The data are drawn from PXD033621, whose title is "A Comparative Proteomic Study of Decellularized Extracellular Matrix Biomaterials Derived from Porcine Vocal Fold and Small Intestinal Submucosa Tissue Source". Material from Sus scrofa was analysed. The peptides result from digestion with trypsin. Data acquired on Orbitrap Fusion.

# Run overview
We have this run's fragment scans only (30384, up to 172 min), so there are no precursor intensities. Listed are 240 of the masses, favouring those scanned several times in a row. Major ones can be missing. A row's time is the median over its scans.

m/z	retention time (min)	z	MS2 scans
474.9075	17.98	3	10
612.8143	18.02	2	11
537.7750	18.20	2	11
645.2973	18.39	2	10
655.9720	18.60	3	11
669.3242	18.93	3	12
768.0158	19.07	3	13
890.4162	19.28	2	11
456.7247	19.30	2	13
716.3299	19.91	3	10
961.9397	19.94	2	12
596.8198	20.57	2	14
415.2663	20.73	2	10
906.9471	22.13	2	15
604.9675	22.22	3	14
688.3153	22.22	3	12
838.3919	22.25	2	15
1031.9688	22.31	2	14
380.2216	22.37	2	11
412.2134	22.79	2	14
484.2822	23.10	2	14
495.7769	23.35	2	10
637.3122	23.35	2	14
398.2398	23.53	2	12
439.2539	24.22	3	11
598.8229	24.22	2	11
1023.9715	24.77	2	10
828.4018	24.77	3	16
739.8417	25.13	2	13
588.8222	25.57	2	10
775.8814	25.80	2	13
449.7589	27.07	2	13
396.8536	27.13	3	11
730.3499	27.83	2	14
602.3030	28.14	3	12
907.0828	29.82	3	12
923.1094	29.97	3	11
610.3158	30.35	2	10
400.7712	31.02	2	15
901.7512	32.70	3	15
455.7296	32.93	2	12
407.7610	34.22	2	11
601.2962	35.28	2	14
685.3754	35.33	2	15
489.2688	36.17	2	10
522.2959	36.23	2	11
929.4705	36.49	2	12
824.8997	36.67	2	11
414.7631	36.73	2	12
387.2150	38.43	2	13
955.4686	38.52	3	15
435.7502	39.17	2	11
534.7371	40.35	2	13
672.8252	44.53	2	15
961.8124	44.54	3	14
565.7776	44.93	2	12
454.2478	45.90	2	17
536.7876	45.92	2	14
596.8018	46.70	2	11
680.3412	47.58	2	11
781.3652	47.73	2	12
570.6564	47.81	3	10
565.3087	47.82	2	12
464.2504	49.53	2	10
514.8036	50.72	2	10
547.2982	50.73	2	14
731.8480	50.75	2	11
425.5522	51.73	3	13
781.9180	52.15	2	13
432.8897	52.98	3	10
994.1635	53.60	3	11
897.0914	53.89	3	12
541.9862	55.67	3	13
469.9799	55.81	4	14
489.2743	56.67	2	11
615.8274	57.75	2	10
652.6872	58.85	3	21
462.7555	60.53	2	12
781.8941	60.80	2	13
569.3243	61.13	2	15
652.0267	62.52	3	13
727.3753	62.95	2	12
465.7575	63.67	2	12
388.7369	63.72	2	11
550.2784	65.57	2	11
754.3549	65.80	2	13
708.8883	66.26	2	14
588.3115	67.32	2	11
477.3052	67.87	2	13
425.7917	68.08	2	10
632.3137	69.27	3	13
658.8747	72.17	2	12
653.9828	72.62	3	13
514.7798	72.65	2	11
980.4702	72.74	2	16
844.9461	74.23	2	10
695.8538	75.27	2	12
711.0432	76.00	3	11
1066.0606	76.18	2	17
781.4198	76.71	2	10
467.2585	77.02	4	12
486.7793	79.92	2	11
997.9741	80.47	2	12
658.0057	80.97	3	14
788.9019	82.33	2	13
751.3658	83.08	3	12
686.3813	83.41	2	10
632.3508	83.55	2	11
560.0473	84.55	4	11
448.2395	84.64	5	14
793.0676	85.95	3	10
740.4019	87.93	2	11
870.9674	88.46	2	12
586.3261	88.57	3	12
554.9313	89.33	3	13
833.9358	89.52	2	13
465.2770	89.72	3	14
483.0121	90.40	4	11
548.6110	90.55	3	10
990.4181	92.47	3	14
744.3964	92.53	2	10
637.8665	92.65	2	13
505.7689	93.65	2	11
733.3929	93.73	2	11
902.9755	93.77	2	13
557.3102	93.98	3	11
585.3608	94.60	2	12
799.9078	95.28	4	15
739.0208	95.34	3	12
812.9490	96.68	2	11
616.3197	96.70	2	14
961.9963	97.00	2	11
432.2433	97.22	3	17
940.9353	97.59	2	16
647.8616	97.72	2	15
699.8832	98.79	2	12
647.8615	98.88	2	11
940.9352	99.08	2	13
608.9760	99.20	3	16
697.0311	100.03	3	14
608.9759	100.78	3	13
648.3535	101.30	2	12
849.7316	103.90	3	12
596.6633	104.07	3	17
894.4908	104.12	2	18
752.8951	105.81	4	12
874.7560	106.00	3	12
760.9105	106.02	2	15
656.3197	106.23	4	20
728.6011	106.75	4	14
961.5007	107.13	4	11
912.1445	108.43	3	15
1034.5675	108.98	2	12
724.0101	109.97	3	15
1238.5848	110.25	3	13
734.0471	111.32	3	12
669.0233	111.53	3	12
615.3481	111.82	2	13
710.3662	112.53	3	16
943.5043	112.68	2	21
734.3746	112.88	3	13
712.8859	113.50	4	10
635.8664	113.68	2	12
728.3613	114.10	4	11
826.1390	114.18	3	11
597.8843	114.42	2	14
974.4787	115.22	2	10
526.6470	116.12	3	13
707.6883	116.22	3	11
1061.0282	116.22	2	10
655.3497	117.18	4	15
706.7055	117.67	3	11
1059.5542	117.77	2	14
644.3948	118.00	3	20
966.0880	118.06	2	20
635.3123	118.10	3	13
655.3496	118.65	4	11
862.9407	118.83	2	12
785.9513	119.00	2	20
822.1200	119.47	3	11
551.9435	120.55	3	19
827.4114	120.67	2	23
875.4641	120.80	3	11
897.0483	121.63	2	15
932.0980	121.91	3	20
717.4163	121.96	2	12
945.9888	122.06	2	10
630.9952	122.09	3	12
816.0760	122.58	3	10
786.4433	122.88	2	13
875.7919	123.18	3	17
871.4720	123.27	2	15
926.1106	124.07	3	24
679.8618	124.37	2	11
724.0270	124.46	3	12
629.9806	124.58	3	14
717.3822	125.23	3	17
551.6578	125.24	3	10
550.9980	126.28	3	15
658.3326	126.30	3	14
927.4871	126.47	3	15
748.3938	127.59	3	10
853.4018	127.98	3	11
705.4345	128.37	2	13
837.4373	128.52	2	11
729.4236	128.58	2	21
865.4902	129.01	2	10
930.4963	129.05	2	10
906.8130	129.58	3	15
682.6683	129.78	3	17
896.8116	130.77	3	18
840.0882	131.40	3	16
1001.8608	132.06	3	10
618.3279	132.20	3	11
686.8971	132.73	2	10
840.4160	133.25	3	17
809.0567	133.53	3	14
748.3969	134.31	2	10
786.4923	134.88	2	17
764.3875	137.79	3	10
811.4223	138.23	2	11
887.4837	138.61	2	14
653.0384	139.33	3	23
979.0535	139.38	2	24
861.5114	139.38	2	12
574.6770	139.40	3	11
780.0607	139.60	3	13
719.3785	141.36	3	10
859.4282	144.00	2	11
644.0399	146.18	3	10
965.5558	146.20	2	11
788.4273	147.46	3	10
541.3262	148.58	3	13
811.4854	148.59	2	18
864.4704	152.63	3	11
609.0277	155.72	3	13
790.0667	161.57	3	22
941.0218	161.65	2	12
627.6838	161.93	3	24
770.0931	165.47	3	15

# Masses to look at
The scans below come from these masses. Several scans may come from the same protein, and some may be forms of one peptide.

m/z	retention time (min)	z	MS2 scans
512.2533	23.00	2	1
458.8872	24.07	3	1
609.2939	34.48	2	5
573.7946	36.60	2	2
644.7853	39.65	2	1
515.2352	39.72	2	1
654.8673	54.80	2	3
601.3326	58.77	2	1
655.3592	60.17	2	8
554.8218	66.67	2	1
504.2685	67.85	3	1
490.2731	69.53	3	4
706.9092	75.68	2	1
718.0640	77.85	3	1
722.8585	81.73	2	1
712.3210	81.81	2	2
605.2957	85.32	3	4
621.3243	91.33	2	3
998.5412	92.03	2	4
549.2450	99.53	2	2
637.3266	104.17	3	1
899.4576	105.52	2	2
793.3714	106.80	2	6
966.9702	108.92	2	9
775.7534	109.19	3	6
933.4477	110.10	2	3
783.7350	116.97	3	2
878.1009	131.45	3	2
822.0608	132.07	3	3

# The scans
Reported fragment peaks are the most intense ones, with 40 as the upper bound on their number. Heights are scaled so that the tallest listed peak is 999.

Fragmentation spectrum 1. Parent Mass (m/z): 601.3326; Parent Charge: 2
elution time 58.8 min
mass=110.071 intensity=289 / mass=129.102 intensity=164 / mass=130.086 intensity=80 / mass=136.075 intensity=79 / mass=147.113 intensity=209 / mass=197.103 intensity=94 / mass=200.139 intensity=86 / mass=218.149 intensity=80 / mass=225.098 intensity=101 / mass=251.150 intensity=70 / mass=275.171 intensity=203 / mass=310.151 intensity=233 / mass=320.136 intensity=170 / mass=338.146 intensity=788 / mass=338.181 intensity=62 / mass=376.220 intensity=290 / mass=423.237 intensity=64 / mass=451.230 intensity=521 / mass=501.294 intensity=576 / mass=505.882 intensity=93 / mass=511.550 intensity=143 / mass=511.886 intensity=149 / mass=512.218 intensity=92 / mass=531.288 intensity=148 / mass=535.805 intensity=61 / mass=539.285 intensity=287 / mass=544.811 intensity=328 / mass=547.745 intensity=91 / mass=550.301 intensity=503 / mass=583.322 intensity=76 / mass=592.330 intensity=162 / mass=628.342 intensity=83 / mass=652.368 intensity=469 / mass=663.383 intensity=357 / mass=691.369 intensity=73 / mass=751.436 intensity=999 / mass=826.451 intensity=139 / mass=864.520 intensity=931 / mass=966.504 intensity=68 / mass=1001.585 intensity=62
First choice: (+42.01)-ASHLVLYTGAK (confidence 99%)
Fragment assignments: y7 751.436; y8 864.520; b3 338.146; y9^2 501.294; b4 451.230; b5 550.301; y6 652.368; b6 663.383; y10^2 544.811; y4 376.220; H immonium 110.071; y5 539.285; a3 310.151; y1 147.113; y3 275.171; b3-18 320.136; y1-18 129.102; p-18^2 592.330; b7 826.451; int(SH) 225.098; int(SH-28) 197.103; y2-18 200.139; y1-17 130.086; y2 218.149; Y immonium 136.075; int(HL) 251.150; b9-18 966.504; a4 423.237; int(SHL) 338.181; y9 1001.585; y10-18^2 535.805

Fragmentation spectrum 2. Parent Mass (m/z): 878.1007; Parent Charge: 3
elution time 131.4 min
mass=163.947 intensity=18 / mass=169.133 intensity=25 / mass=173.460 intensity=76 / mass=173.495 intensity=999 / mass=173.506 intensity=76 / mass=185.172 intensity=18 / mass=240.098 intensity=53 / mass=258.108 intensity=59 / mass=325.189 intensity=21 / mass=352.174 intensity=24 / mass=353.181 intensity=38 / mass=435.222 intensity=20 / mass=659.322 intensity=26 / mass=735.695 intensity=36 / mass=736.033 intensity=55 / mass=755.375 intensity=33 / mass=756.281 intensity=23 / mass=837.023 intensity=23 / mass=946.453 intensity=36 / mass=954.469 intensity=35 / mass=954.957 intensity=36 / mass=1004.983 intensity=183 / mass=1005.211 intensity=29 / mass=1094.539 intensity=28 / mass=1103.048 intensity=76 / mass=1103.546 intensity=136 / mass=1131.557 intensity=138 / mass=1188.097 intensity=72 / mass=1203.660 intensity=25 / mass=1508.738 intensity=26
First choice: EQLGPVTQEFWDNLEKETEALR (confidence 60%)
Fragment assignments: y16^2 1004.983; y19^2 1131.557; y18^2 isotope 1103.546; y18^2 1103.048; y20^2 1188.097; b2 258.108; b2-18 240.098; b3-18 353.181; y15^2 954.469; y18-17^2 1094.539

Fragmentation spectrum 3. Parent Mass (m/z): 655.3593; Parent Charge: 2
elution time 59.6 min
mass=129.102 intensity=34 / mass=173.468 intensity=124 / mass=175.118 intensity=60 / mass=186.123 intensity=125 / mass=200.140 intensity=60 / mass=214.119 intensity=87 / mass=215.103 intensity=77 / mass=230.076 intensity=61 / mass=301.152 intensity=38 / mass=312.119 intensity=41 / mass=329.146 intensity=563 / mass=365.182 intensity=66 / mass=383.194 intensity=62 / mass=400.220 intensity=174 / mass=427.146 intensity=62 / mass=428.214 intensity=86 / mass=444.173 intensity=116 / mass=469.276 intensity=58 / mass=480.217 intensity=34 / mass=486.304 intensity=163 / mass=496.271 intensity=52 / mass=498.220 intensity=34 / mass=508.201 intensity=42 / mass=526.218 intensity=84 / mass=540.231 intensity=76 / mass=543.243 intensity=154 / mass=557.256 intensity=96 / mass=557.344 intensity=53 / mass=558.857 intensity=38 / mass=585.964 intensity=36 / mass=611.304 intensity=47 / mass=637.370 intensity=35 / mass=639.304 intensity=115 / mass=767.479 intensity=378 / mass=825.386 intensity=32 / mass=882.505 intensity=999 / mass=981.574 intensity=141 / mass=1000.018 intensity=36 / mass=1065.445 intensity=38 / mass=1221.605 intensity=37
First choice: VN(+0.98)NVDLPAPITR (confidence 70%); or VNN(+0.98)VDLPAPITR (confidence 30%)
Same sequence; the site is what is uncertain.
Fragment assignments (first sequence): y8 882.505; b3 329.146; y7 767.479; a4 400.220; y4 486.304; b5 543.243; y9 981.574; int(NV-28) 186.123; int(N(+0.98)NVD) 444.173; b6-17 639.304; int(NV) 214.119; b4 428.214; b5-17 526.218; b2 215.103; int(N(+0.98)N) 230.076; y1 175.118; y4-17 469.276; y5 557.344; b3-17 312.119; a3 301.152; y6-17 637.370

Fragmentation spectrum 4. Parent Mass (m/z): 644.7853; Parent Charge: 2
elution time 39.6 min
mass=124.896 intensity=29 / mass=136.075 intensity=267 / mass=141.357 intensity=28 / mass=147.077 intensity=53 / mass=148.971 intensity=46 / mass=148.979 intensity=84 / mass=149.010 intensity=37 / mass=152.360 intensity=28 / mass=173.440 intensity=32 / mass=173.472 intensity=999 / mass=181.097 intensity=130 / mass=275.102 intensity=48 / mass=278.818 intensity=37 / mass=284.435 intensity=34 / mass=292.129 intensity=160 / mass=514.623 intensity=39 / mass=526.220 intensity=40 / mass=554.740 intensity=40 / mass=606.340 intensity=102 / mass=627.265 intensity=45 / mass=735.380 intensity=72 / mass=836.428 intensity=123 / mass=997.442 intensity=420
First choice: YQC(+58.01)TEGFVQR (confidence 90%)
Fragment assignments: y8 997.442; Y immonium 136.075; b2 292.129; y7 836.428; y5 606.340; y6 735.380; b2-17 275.102; y9-17^2 554.740

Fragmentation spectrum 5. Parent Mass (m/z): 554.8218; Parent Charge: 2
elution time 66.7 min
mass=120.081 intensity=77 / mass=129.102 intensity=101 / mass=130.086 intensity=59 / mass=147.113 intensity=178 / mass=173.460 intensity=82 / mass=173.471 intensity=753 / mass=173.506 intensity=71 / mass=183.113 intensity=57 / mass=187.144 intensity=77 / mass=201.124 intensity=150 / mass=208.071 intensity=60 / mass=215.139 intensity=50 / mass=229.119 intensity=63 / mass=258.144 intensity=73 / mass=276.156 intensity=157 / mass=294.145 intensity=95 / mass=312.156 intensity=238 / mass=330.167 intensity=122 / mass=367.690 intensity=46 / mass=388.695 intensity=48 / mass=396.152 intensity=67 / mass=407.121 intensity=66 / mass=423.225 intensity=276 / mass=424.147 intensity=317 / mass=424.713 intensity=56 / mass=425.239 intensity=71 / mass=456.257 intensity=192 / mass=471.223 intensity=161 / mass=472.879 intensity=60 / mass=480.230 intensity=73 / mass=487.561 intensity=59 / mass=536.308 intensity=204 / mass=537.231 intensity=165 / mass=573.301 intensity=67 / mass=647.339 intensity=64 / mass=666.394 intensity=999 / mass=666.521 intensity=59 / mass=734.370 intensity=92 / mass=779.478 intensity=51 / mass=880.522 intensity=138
First choice: EVTLPLPSPR (confidence 90%)
Fragment assignments: y6 666.394; b3-18 312.156; y4 456.257; a2 201.124; y8 880.522; b3 330.167; b4-18 425.239; b2 229.119; y7 779.478

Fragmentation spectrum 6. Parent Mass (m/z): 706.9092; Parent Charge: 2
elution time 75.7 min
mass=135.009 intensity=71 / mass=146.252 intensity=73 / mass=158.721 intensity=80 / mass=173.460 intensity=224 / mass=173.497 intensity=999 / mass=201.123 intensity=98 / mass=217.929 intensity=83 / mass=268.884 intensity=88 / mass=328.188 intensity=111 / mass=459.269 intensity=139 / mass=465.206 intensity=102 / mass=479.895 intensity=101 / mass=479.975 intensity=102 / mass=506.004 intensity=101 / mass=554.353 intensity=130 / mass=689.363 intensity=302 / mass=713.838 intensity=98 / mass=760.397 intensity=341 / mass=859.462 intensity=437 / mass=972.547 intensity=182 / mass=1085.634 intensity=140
First choice: EVVLLVATEGQVR (confidence 99%)
Fragment assignments: y8 859.462; y7 760.397; y6 689.363; y9 972.547; y10 1085.634; y4 459.269; b5 554.353; b3 328.188; a2 201.123

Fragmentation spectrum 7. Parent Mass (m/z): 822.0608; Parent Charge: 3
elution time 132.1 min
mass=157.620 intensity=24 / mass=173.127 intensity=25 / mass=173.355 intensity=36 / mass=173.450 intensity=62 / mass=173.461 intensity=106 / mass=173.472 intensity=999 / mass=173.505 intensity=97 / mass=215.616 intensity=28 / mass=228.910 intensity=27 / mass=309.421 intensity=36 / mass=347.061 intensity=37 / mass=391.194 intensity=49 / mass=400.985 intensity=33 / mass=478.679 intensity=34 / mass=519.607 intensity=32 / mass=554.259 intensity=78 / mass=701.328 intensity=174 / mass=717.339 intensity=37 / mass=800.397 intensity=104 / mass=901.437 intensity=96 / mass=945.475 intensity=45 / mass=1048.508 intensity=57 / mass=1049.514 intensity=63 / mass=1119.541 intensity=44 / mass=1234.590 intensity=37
First choice: AGFALDEGLASPTDAFTVFYSER (confidence 90%)
Fragment assignments: y5 701.328; y6 800.397; y7 901.437; y4 554.259; y8 isotope 1049.514; y8 1048.508; y3 391.194; b10 945.475; y9 1119.541; y10 1234.590

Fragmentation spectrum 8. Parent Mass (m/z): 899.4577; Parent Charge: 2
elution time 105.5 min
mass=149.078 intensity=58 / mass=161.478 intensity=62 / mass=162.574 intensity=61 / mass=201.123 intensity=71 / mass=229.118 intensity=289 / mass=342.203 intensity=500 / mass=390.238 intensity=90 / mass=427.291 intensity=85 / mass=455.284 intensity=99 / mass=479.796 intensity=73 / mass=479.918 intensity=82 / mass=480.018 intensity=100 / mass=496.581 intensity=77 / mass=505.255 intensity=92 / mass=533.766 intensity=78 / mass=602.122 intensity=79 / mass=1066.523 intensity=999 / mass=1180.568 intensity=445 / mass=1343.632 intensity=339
First choice: VELLYNPAFC(+58.01)SLATAK (confidence 90%)
Fragment assignments: y10 1066.523; b3 342.203; y11 1180.568; y12 1343.632; b2 229.118; b4 455.284; y4 390.238; a4 427.291; y10^2 533.766; a2 201.123

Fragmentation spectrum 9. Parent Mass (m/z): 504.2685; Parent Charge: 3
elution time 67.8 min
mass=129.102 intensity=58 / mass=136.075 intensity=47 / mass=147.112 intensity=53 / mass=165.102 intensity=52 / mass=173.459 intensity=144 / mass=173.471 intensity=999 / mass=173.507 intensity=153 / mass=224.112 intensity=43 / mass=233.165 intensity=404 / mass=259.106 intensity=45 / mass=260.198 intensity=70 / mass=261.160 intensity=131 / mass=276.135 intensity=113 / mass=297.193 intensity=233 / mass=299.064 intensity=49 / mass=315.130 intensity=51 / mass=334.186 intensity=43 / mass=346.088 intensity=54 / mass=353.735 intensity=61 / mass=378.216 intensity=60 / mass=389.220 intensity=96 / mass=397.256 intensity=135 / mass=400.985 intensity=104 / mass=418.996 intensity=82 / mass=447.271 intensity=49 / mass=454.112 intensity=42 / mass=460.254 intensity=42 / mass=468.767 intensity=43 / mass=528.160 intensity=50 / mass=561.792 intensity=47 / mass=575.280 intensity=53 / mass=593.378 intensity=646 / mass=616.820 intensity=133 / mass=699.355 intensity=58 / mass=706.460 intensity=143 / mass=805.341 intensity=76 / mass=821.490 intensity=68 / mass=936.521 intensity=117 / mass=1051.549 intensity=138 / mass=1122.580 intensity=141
First choice: IFQADN(+0.98)DLPVHLK (confidence 99%)
Fragment assignments: y5 593.378; a2 233.165; y5^2 297.193; y6 706.460; y10 1122.580; y9 1051.549; y3 397.256; y11-18^2 616.820; b2 261.160; y8 936.521; int(FQ) 276.135; b3 389.220; b7 805.341; y2 260.198; y7 821.490; y6^2 353.735; y1-18 129.102; y12^2 699.355; int(DN(+0.98)D) 346.088; y1 147.112; b5 575.280; int(QAD) 315.130; int(LPVH) 447.271; y10^2 561.792; int(PVH) 334.186; y8^2 468.767; b4 460.254

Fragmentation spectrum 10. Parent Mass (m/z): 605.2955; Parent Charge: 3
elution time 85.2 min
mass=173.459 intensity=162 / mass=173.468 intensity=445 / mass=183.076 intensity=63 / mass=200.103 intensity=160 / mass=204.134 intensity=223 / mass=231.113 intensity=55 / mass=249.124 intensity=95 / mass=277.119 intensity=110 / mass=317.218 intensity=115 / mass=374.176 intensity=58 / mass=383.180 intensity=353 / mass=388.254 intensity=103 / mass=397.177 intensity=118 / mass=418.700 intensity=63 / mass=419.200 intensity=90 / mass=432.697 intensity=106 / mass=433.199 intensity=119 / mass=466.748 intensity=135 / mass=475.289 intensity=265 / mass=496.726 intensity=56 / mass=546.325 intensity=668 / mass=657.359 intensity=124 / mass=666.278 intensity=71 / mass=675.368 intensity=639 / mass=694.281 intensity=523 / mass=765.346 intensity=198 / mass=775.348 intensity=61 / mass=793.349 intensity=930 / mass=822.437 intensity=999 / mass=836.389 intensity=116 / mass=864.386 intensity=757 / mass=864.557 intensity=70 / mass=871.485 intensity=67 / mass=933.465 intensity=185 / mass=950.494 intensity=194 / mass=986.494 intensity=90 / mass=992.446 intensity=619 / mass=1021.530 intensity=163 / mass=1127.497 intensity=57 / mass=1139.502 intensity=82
First choice: DSGRDYVAQFEASALGK (confidence 99%)
Fragment assignments: y8 822.437; b7 793.349; b8 864.386; y6 546.325; y7 675.368; b9 992.446; b6 694.281; y5 475.289; y2 204.134; y9 950.494; y9-17 933.465; y10 1021.530; int(AQ) 200.103; y9-18^2 466.748; y7-18 657.359; b7^2 397.177; a8 836.389; y3 317.218; int(FE) 277.119; b8^2 432.697; y4 388.254; int(FE-28) 249.124; b10 1139.502; b9^2 496.726

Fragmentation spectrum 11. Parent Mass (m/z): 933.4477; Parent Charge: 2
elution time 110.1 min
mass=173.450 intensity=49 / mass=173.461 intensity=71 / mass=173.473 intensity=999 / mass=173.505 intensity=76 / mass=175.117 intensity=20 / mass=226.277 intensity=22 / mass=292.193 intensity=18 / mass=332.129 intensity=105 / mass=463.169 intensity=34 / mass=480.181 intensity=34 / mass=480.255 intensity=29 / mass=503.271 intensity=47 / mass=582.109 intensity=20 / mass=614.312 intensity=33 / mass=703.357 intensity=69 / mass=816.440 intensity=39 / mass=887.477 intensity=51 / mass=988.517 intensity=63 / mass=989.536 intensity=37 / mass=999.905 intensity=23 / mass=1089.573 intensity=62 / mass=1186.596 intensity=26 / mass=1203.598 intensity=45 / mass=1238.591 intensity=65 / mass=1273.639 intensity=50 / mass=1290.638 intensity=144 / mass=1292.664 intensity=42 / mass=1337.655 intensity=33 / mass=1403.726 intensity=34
First choice: AVC(+58.01)MLSNTTAIAEAWAR (confidence 99%)
Fragment assignments: y12 1290.638; b3 332.129; y6 703.357; y9 988.517; y10 1089.573; y8 887.477; y12-17 1273.639; y4 503.271; y11 1203.598; y7 816.440; y13 1403.726; b4 463.169; y5-18 614.312; y11-17 1186.596; y1 175.117

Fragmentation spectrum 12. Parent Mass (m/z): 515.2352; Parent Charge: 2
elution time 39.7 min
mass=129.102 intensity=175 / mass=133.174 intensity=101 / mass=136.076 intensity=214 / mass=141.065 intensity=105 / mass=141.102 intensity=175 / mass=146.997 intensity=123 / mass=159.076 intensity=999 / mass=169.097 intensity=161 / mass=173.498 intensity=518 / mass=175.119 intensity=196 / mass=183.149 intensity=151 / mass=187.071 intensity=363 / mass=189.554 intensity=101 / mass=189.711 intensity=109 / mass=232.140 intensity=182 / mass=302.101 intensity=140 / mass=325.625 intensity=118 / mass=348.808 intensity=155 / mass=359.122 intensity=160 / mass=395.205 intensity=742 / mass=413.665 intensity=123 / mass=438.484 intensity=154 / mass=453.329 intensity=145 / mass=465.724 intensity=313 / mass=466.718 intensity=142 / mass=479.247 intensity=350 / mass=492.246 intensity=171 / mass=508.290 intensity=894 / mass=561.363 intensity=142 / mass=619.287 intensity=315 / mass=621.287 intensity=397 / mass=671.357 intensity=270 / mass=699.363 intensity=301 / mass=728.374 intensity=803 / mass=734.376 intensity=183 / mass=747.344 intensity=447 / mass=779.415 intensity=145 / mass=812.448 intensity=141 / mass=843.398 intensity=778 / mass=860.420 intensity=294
First choice: DADGYIYGR (confidence 99%)
Fragment assignments: a2 159.076; y4 508.290; y6 728.374; y7 843.398; y3 395.205; b2 187.071; y5 671.357; Y immonium 136.076; y1 175.119; y2 232.140; b4 359.122; b3 302.101

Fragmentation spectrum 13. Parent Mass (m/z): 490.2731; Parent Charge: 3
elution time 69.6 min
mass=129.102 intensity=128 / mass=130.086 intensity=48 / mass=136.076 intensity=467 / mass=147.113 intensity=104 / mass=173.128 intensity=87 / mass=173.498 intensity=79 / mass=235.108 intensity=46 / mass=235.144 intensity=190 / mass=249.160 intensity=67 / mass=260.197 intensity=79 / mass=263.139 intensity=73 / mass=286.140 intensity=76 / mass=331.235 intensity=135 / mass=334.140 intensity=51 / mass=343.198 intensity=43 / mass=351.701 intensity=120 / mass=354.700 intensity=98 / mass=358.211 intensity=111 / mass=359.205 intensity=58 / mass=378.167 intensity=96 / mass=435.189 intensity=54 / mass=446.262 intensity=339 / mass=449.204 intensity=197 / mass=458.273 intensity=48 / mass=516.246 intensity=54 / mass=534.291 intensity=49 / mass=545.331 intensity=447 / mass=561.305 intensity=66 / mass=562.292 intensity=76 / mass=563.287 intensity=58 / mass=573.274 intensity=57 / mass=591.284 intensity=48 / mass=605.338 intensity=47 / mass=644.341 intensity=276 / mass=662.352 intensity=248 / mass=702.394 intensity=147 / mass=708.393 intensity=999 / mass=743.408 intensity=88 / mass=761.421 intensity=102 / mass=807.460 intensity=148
First choice: VKDFATVYVDAIK (confidence 99%)
Fragment assignments: y6 708.393; Y immonium 136.076; y5 545.331; y4 446.262; b6-18 644.341; b6 662.352; int(YVDA) 449.204; int(VY-28) 235.144; y7 807.460; y3 331.235; y1-18 129.102; y1 147.113; b7 761.421; y6^2 354.700; int(YVD) 378.167; b7-18 743.408; y2 260.197; int(VDA) 286.140; int(VY) 263.139; b5 561.305; int(DFAT) 435.189; int(DFA) 334.140; y1-17 130.086; b3 343.198
Another precursor seems to contribute: YLPFVPSR [z=2] - y3 359.205; y4 458.273; y5 605.338; y6 702.394

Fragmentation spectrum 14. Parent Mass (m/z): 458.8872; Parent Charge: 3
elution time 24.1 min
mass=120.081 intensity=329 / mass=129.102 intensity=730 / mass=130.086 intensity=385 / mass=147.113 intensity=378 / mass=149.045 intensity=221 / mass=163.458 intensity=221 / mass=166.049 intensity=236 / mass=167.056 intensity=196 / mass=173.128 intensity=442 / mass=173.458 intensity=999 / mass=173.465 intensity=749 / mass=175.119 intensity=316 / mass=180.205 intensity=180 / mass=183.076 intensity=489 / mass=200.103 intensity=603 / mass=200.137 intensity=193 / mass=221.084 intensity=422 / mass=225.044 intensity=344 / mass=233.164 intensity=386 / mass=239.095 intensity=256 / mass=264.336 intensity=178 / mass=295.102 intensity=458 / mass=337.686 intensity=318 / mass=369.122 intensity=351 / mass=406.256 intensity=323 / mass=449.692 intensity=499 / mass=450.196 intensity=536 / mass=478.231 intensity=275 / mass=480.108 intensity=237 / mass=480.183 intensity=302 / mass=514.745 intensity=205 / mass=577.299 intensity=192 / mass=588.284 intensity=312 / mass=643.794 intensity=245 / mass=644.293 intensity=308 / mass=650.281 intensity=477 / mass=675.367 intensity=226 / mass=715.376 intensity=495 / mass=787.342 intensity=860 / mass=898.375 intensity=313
First choice: AQFIQHGDAC(+58.01)VK (confidence 99%)
Fragment assignments: y7 787.342; y1-18 129.102; b2 200.103; y8-17^2 isotope 450.196; y8-17^2 449.692; b2-17 183.076; y6 650.281; y1-17 130.086; y1 147.113; F immonium 120.081; y8-17 898.375; y10^2 588.284; y11-17^2 isotope 644.293; y4 478.231; y11-17^2 643.794; y9^2 514.745

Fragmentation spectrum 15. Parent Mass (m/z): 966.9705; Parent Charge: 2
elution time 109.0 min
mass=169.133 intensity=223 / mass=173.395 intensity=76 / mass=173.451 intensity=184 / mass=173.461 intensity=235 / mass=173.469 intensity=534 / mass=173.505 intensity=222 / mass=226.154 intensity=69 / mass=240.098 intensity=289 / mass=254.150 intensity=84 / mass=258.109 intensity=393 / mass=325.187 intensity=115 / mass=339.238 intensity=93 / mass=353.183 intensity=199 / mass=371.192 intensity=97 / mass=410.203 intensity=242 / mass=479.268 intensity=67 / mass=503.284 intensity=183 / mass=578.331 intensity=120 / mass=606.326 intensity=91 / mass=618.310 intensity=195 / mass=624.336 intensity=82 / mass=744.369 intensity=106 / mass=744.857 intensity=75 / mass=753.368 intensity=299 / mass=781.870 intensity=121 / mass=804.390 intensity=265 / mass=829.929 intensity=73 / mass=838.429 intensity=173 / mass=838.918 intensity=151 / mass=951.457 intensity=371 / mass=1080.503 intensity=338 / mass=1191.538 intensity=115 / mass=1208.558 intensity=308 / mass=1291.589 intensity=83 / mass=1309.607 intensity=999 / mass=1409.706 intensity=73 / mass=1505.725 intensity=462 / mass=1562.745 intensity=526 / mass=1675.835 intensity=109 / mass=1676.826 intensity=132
First choice: EQLGPVTQEFWDNLEK (confidence 99%)
Fragment assignments: y10 1309.607; y13 1562.745; y12 1505.725; b2 258.109; y7 951.457; y8 1080.503; y9 1208.558; y12^2 753.368; b2-18 240.098; y6 804.390; b4-18 410.203; b3-18 353.183; y5 618.310; y4 503.284; y14 isotope 1676.826; y9-17 1191.538; y14 1675.835; y12-18^2 744.369; b3 371.192; b6-18 606.326; int(GPV) 254.150; y10-18 1291.589; b6 624.336; y12-17^2 744.857

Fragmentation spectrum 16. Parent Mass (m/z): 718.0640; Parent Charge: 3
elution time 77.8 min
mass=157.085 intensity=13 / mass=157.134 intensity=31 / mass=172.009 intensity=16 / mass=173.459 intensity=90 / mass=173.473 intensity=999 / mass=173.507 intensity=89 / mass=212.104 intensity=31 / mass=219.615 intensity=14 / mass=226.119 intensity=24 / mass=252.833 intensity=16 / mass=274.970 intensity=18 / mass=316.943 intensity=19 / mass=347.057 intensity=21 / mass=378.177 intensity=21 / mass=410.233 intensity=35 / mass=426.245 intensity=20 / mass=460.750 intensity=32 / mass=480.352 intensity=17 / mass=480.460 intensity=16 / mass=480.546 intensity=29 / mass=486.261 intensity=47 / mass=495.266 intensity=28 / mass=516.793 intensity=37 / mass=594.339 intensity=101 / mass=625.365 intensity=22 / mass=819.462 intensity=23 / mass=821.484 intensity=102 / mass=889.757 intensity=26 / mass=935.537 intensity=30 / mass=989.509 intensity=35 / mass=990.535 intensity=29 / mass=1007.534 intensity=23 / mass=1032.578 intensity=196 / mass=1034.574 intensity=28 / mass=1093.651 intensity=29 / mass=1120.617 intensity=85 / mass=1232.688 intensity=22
First choice: RTPAPAPQTSLPNPVTYLTK (confidence 90%)
Fragment assignments: y9 1032.578; y7 821.484; b6 594.339; b11 1120.617; y9^2 516.793; b10-18 989.509; b8^2 410.233; b9^2 460.750; y8 935.537; b10-18^2 495.266; b8 819.462; b10 1007.534; y11 1232.688; y5 625.365; b4 426.245

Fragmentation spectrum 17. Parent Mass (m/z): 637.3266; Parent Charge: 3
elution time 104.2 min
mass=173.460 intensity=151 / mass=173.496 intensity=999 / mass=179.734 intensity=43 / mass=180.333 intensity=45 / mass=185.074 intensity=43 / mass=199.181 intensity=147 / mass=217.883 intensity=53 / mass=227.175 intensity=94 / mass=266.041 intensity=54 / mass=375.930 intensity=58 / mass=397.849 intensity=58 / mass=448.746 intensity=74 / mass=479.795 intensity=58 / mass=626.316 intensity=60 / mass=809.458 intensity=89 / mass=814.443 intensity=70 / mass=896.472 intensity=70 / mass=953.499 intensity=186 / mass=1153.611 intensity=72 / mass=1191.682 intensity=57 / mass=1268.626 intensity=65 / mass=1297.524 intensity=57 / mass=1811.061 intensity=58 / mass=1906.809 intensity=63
First choice: LLDNWDSLGSTFTK(+58.01)VR (confidence 35%)
Fragment assignments: y8 953.499; a2 199.181; b2 227.175; y6 809.458; y7^2 448.746; y10 1153.611; y7 896.472; y11 1268.626; y11-17^2 626.316

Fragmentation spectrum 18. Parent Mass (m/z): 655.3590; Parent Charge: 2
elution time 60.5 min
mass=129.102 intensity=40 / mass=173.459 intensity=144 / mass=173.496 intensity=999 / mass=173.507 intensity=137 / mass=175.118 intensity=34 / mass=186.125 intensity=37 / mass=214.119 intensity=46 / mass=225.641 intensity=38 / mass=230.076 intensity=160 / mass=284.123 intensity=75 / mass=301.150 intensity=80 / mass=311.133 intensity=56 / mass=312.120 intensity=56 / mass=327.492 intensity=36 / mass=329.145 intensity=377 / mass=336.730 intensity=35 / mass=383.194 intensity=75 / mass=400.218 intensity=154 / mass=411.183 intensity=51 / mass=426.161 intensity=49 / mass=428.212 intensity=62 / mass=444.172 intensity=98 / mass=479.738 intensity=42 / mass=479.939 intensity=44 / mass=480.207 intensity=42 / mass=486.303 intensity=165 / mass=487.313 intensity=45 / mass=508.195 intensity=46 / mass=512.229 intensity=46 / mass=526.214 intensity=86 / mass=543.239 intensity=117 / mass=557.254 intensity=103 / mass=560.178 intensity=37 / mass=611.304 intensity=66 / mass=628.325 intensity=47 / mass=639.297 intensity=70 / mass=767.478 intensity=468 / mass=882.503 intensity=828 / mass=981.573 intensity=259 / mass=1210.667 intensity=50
First choice: VNN(+0.98)VDLPAPITR (confidence 75%); or VN(+0.98)NVDLPAPITR (confidence 20%)
Same sequence; the site is what is uncertain.
Fragment assignments (first sequence): y8 882.503; y7 767.478; b3 329.145; y9 981.573; y4 486.303; int(NN(+0.98)) 230.076; a4 400.218; b5 543.239; int(NN(+0.98)VD) 444.172; b5-17 526.214; a3 301.150; b6-17 639.297; b4 428.212; b3-18 311.133; b3-17 312.120; b4-17 411.183; b2 214.119; a2 186.125; y1 175.118

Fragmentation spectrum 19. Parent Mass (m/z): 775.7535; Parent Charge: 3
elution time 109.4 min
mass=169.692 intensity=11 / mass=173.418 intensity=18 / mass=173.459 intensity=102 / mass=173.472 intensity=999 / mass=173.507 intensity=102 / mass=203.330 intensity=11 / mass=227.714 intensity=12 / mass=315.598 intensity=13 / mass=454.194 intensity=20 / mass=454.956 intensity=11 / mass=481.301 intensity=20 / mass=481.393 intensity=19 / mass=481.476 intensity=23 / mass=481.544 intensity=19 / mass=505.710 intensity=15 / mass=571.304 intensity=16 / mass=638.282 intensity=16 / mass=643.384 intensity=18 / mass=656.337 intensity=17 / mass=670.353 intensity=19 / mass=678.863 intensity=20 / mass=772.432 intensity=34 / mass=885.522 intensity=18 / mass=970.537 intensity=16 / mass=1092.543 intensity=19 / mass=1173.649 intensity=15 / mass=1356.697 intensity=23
First choice: VTLPNYPAIPSDATLEIQNLR (confidence 60%)
Fragment assignments: y6 772.432; y12 1356.697; y12^2 678.863; b6-18 670.353; y7 885.522; y5 643.384

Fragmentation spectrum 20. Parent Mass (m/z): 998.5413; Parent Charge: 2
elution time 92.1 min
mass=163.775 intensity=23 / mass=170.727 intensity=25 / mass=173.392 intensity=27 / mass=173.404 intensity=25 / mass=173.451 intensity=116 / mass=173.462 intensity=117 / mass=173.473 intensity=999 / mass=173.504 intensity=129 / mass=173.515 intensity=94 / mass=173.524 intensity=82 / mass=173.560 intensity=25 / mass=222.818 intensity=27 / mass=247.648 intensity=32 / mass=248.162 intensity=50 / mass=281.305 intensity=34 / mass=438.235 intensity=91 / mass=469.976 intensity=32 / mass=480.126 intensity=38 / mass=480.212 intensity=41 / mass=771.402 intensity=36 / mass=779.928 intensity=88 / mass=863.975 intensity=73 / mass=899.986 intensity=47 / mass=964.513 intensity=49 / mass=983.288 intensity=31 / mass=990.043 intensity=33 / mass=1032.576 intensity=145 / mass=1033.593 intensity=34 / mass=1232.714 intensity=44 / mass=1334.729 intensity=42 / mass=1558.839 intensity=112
Relative to scan 16, this peptide measures about 156.10 Da lighter. Recurring here: that scan's y9. Shifted by that mass: that scan's b6 to 438.235 (b5 here), b11 to 964.513 (b10 here).
First choice: TPAPAPQTSLPNPVTYLTK (confidence 60%)
Fragment assignments: y9 1032.576; y14 1558.839; b5 438.235; y14^2 779.928; y16^2 863.975; y2 248.162; b10 964.513

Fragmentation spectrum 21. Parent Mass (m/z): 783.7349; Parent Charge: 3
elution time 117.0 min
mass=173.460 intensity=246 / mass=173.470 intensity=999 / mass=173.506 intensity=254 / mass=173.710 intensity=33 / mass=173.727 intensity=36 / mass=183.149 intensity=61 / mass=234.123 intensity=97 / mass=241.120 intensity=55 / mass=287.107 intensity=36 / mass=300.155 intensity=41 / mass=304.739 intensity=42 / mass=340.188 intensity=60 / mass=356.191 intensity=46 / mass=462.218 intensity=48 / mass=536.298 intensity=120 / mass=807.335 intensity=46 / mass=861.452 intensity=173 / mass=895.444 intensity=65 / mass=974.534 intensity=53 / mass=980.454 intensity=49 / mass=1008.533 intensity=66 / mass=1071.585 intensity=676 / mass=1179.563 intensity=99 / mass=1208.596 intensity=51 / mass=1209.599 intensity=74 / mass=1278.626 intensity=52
First choice: NFYGGN(+0.98)GIVGAQVPLGAGIALAC(+58.01)K (confidence 55%)
Fragment assignments: y11 1071.585; y9 861.452; y11^2 536.298; b12 1179.563; a2 234.123; y10 974.534; b13 1278.626; b10 980.454; int(VGAQ) 356.191; b8-17 807.335

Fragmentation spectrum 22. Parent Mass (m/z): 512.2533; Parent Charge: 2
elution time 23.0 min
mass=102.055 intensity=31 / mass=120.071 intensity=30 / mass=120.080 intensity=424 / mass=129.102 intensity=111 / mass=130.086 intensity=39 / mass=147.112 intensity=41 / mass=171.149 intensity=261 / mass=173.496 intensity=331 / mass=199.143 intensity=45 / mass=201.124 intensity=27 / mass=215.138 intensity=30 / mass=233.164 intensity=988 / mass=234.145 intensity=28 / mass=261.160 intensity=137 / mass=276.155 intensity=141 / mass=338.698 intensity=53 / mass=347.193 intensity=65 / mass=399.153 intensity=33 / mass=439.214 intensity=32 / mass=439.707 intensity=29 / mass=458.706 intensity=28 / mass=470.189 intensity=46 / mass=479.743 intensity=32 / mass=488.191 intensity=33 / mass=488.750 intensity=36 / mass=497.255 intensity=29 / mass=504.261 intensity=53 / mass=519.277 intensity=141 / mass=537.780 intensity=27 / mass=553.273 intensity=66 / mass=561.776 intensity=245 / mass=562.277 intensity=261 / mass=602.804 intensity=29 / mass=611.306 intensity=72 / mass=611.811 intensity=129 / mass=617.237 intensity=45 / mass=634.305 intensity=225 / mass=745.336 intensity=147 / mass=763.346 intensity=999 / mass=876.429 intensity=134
First choice: FIEDTAAEK (confidence 99%)
Fragment assignments: y7 763.346; a2 233.164; F immonium 120.080; y6 634.305; y7-18 745.336; y5 519.277; y2 276.155; b2 261.160; y8 876.429; y1-18 129.102; y3 347.193; y1 147.112; y1-17 130.086; E immonium 102.055

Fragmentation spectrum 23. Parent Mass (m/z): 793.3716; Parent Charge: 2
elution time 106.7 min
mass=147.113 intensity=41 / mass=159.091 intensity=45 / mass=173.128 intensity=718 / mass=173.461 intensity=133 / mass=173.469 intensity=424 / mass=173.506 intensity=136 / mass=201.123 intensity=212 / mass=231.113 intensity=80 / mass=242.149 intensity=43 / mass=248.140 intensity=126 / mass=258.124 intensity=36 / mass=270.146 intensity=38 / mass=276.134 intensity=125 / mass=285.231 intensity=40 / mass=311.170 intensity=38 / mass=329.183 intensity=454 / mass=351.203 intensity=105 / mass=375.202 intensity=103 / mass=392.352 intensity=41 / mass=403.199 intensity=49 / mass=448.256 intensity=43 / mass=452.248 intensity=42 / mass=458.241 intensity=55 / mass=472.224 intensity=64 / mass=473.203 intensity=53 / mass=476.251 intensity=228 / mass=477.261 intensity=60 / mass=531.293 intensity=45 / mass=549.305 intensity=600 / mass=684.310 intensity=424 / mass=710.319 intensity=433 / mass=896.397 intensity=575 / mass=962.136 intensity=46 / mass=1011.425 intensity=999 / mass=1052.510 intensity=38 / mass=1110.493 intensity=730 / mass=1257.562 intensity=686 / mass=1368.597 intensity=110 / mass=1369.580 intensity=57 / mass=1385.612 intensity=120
First choice: SIQFVDWC(+58.01)PTGFK (confidence 99%)
Fragment assignments: y8 1011.425; y9 1110.493; a2 173.128; y10 1257.562; y5 549.305; y7 896.397; b3 329.183; y6 710.319; y11-18^2 684.310; b4 476.251; b2 201.123; int(QF-28) 248.140; int(QF) 276.134; y11 1385.612; y11-17 1368.597; y3 351.203; int(QFV) 375.202; b4-18 458.241; int(PTGF) 403.199; y5-18 531.293; W immonium 159.091; a4 448.256; int(IQ) 242.149; y4 452.248; y1 147.113; b3-18 311.170

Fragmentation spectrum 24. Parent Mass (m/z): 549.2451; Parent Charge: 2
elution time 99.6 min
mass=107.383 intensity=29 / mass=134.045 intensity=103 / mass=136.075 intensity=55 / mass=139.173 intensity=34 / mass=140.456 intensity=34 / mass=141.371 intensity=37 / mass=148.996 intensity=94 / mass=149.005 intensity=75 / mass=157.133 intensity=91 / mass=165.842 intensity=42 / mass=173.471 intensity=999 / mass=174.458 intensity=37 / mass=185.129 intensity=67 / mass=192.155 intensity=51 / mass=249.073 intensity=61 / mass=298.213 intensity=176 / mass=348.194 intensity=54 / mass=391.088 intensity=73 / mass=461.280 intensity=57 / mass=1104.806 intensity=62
First choice: ALLYLC(+58.01)GGDD (confidence 99%)
Fragment assignments: b3 298.213; y1 134.045; a2 157.133; b2 185.129; y2 249.073; b4 461.280; Y immonium 136.075

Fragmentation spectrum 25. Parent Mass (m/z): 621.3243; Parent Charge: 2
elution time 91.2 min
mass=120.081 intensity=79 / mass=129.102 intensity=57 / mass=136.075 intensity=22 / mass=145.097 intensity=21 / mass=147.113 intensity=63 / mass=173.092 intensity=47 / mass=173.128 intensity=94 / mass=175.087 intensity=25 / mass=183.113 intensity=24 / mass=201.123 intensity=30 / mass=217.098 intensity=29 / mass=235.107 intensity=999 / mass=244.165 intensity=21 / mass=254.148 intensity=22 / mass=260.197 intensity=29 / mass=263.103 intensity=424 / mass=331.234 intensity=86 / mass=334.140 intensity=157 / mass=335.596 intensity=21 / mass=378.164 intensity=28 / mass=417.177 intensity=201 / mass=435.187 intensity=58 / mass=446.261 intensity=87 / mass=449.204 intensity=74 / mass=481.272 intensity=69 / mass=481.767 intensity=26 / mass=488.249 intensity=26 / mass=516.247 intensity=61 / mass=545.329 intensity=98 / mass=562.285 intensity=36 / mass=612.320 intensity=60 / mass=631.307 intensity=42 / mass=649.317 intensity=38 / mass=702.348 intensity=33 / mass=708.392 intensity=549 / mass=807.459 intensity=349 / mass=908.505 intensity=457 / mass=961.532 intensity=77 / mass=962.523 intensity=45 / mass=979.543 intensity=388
Compared with scan 13, the neutral mass is about 227.16 Da lighter. The peaks in common include scan 13's y1, y2, y3, y4, y5, y6 and y7. Shifted by that mass: scan 13's b5 to 334.140 (b3 here), b6 to 435.187 (b4 here).
First choice: DFATVYVDAIK (confidence 99%)
Fragment assignments: a2 235.107; y6 708.392; y8 908.505; b2 263.103; y9 979.543; y7 807.459; b4-18 417.177; b3 334.140; y5 545.329; int(TV-28) 173.128; y4 446.261; y3 331.234; F immonium 120.081; y9-18 961.532; int(YVDA) 449.204; y9-18^2 481.272; y1 147.113; b5-18 516.247; p-18^2 612.320; b4 435.187; y1-18 129.102; int(AT) 173.092; y9-17 962.523; int(TV) 201.123; y2 260.197; int(YVD) 378.164; y9-17^2 481.767; int(TV-18) 183.113; Y immonium 136.075; int(AT-28) 145.097

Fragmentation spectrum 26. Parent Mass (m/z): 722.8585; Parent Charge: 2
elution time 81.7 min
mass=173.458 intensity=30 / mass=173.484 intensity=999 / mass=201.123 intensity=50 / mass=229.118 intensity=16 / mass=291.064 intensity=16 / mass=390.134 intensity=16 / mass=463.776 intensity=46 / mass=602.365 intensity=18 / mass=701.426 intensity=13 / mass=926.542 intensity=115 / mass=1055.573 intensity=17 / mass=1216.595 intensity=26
First choice: DIC(+58.01)EPQVNSLLR (confidence 90%)
Fragment assignments: y8 926.542; a2 201.123; y8^2 463.776; y10 1216.595; y5 602.365; y9 1055.573; b3 390.134; b2 229.118; y6 701.426

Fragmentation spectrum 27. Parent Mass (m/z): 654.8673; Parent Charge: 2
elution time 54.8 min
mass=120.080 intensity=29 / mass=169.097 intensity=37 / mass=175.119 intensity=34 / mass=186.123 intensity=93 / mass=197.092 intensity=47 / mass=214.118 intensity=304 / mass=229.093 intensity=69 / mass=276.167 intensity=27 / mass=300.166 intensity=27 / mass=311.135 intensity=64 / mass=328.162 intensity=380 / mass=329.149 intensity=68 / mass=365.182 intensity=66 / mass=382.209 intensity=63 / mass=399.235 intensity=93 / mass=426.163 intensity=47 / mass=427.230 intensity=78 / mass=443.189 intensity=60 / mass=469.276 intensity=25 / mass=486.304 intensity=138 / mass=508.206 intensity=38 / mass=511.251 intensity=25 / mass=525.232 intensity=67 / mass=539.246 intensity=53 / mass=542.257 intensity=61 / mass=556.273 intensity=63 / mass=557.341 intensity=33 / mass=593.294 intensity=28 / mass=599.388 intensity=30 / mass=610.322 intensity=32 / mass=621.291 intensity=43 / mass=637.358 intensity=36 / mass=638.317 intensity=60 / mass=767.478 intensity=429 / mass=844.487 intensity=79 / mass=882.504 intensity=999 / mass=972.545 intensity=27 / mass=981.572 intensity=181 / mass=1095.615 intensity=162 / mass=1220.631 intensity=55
First choice: VNNVDLPAPITR (confidence 99%)
Fragment assignments: y8 882.504; y7 767.478; b3 328.162; b2 214.118; y9 981.572; y10 1095.615; y4 486.304; a2 186.123; a4 399.235; b4 427.230; int(NN) 229.093; b5-17 525.232; b3-17 311.135; b5 542.257; int(NNVD) 443.189; b6-17 638.317; b2-17 197.092; int(PA) 169.097; y1 175.119; y5 557.341; y2 276.167; a3 300.166; y4-17 469.276

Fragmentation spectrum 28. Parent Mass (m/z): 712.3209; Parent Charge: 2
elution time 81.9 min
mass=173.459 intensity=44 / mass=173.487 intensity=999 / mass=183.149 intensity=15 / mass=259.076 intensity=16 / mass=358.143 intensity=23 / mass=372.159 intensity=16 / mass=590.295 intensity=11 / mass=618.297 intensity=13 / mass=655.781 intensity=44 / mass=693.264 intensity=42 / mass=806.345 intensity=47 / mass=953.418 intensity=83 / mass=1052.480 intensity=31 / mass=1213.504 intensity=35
First choice: LPC(+58.01)VFIC(+58.01)ENNR (confidence 99%)
Fragment assignments: y7 953.418; y6 806.345; y10^2 655.781; y5 693.264; y9 1213.504; y8 1052.480; int(PC(+58.01)V) 358.143; b3 372.159; a2 183.149; b5 618.297

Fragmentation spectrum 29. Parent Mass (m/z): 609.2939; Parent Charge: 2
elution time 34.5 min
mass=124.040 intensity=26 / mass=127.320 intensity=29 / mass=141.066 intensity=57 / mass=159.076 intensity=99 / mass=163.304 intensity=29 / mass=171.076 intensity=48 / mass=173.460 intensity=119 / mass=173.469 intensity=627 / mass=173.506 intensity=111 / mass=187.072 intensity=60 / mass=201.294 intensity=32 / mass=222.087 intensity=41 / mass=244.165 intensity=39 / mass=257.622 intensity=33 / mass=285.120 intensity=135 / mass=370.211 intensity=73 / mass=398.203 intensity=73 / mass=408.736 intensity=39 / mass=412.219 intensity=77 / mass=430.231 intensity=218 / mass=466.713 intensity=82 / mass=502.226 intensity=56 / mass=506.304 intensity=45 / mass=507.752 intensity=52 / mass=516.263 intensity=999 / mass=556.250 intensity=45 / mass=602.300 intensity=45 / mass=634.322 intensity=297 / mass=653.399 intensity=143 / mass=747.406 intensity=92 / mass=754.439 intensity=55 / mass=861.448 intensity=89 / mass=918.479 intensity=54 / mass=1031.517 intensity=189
First choice: unassigned

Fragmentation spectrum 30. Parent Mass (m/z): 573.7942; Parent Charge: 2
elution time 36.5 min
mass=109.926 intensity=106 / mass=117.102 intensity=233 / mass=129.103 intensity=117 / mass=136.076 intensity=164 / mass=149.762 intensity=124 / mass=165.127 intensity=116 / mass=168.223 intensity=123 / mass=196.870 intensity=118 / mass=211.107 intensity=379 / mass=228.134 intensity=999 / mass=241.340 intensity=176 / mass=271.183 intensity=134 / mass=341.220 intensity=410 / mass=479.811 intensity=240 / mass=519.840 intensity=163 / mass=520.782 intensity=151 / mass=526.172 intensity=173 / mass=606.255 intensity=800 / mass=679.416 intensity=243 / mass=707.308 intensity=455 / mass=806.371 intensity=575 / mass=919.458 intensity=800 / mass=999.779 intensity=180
First choice: VQLVTPC(+58.01)GSGK (confidence 90%)
Fragment assignments: b2 228.134; y6 606.255; y9 919.458; y8 806.371; y7 707.308; b3 341.220; b2-17 211.107; y1-18 129.103

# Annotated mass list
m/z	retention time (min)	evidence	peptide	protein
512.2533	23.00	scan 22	FIEDTAAEK	ACY1
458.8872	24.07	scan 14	AQFIQHGDAC(+58.01)VK	C3
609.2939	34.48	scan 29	not assigned	-
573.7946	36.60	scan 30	VQLVTPC(+58.01)GSGK	BPIFB5
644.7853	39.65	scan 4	YQC(+58.01)TEGFVQR	ACAN
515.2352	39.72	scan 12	DADGYIYGR	ACY1
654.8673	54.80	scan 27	VNNVDLPAPITR	IGHG
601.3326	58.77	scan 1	(+42.01)-ASHLVLYTGAK	AKR1B1
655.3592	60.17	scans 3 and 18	VNN(+0.98)VDLPAPITR (site uncertain)	IGHG
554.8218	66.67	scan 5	EVTLPLPSPR	COL12A1
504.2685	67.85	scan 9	IFQADN(+0.98)DLPVHLK	COX7A1
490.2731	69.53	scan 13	VKDFATVYVDAIK	APOA1
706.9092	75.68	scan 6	EVVLLVATEGQVR	ACAN
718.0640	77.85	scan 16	RTPAPAPQTSLPNPVTYLTK	NADH dehydrogenase [ubiquinone] 1 beta subcomplex subunit 10 (A0A8D0R7A9)
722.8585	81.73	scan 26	DIC(+58.01)EPQVNSLLR	C3
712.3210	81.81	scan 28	LPC(+58.01)VFIC(+58.01)ENNR	PDHA1
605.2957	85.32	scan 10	DSGRDYVAQFEASALGK	APOA1
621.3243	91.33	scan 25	DFATVYVDAIK	APOA1
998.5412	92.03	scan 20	TPAPAPQTSLPNPVTYLTK (uncertain)	NADH dehydrogenase [ubiquinone] 1 beta subcomplex subunit 10 (A0A8D0R7A9), if the peptide is right
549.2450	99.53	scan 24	ALLYLC(+58.01)GGDD	ANXA2
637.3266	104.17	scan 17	LLDNWDSLGSTFTK(+58.01)VR (only a guess)	APOA1, if the peptide is right
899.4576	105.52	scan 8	VELLYNPAFC(+58.01)SLATAK	C3
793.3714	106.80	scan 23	SIQFVDWC(+58.01)PTGFK	TUBA1B
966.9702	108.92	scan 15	EQLGPVTQEFWDNLEK	APOA1
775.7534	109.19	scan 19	VTLPNYPAIPSDATLEIQNLR (uncertain)	ACAN, if the peptide is right
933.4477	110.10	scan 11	AVC(+58.01)MLSNTTAIAEAWAR	TUBA1B (or a close relative)
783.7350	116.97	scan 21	NFYGGN(+0.98)GIVGAQVPLGAGIALAC(+58.01)K (uncertain)	PDHA1, if the peptide is right
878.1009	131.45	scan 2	EQLGPVTQEFWDNLEKETEALR (uncertain)	APOA1, if the peptide is right
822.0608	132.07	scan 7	AGFALDEGLASPTDAFTVFYSER	ACY1

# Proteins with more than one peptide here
- Scans 4 and 6: 2 peptides of Aggrecan core protein (ACAN, Q29011). These scans cover residues 83-95 and 2378-2387 of its 2434 residues. Scan 19 may belong here too.
- Scans 7, 12 and 22: 3 peptides of Aminoacylase-1 (ACY1, P37111). These scans cover residues 101-109, 169-191 and 210-218 of its 407 residues.
- Scans 8, 14 and 26: 3 peptides of Complement C3 (C3, P01025). These scans cover residues 709-720, 862-877 and 1154-1165 of its 1661 residues.
- Scans 10, 13, 15 and 25: 4 peptides of Apolipoprotein A-I (APOA1, P18648). These scans cover residues 34-63 and 85-100 of its 265 residues. Scans 2 and 17 may belong here too.
- Scans 11 and 23: 2 peptides of Tubulin alpha-1B chain (TUBA1B, Q2XVP4). These scans cover residues 340-352 and 374-390 of its 451 residues. 1 of the peptides could also come from a close relative.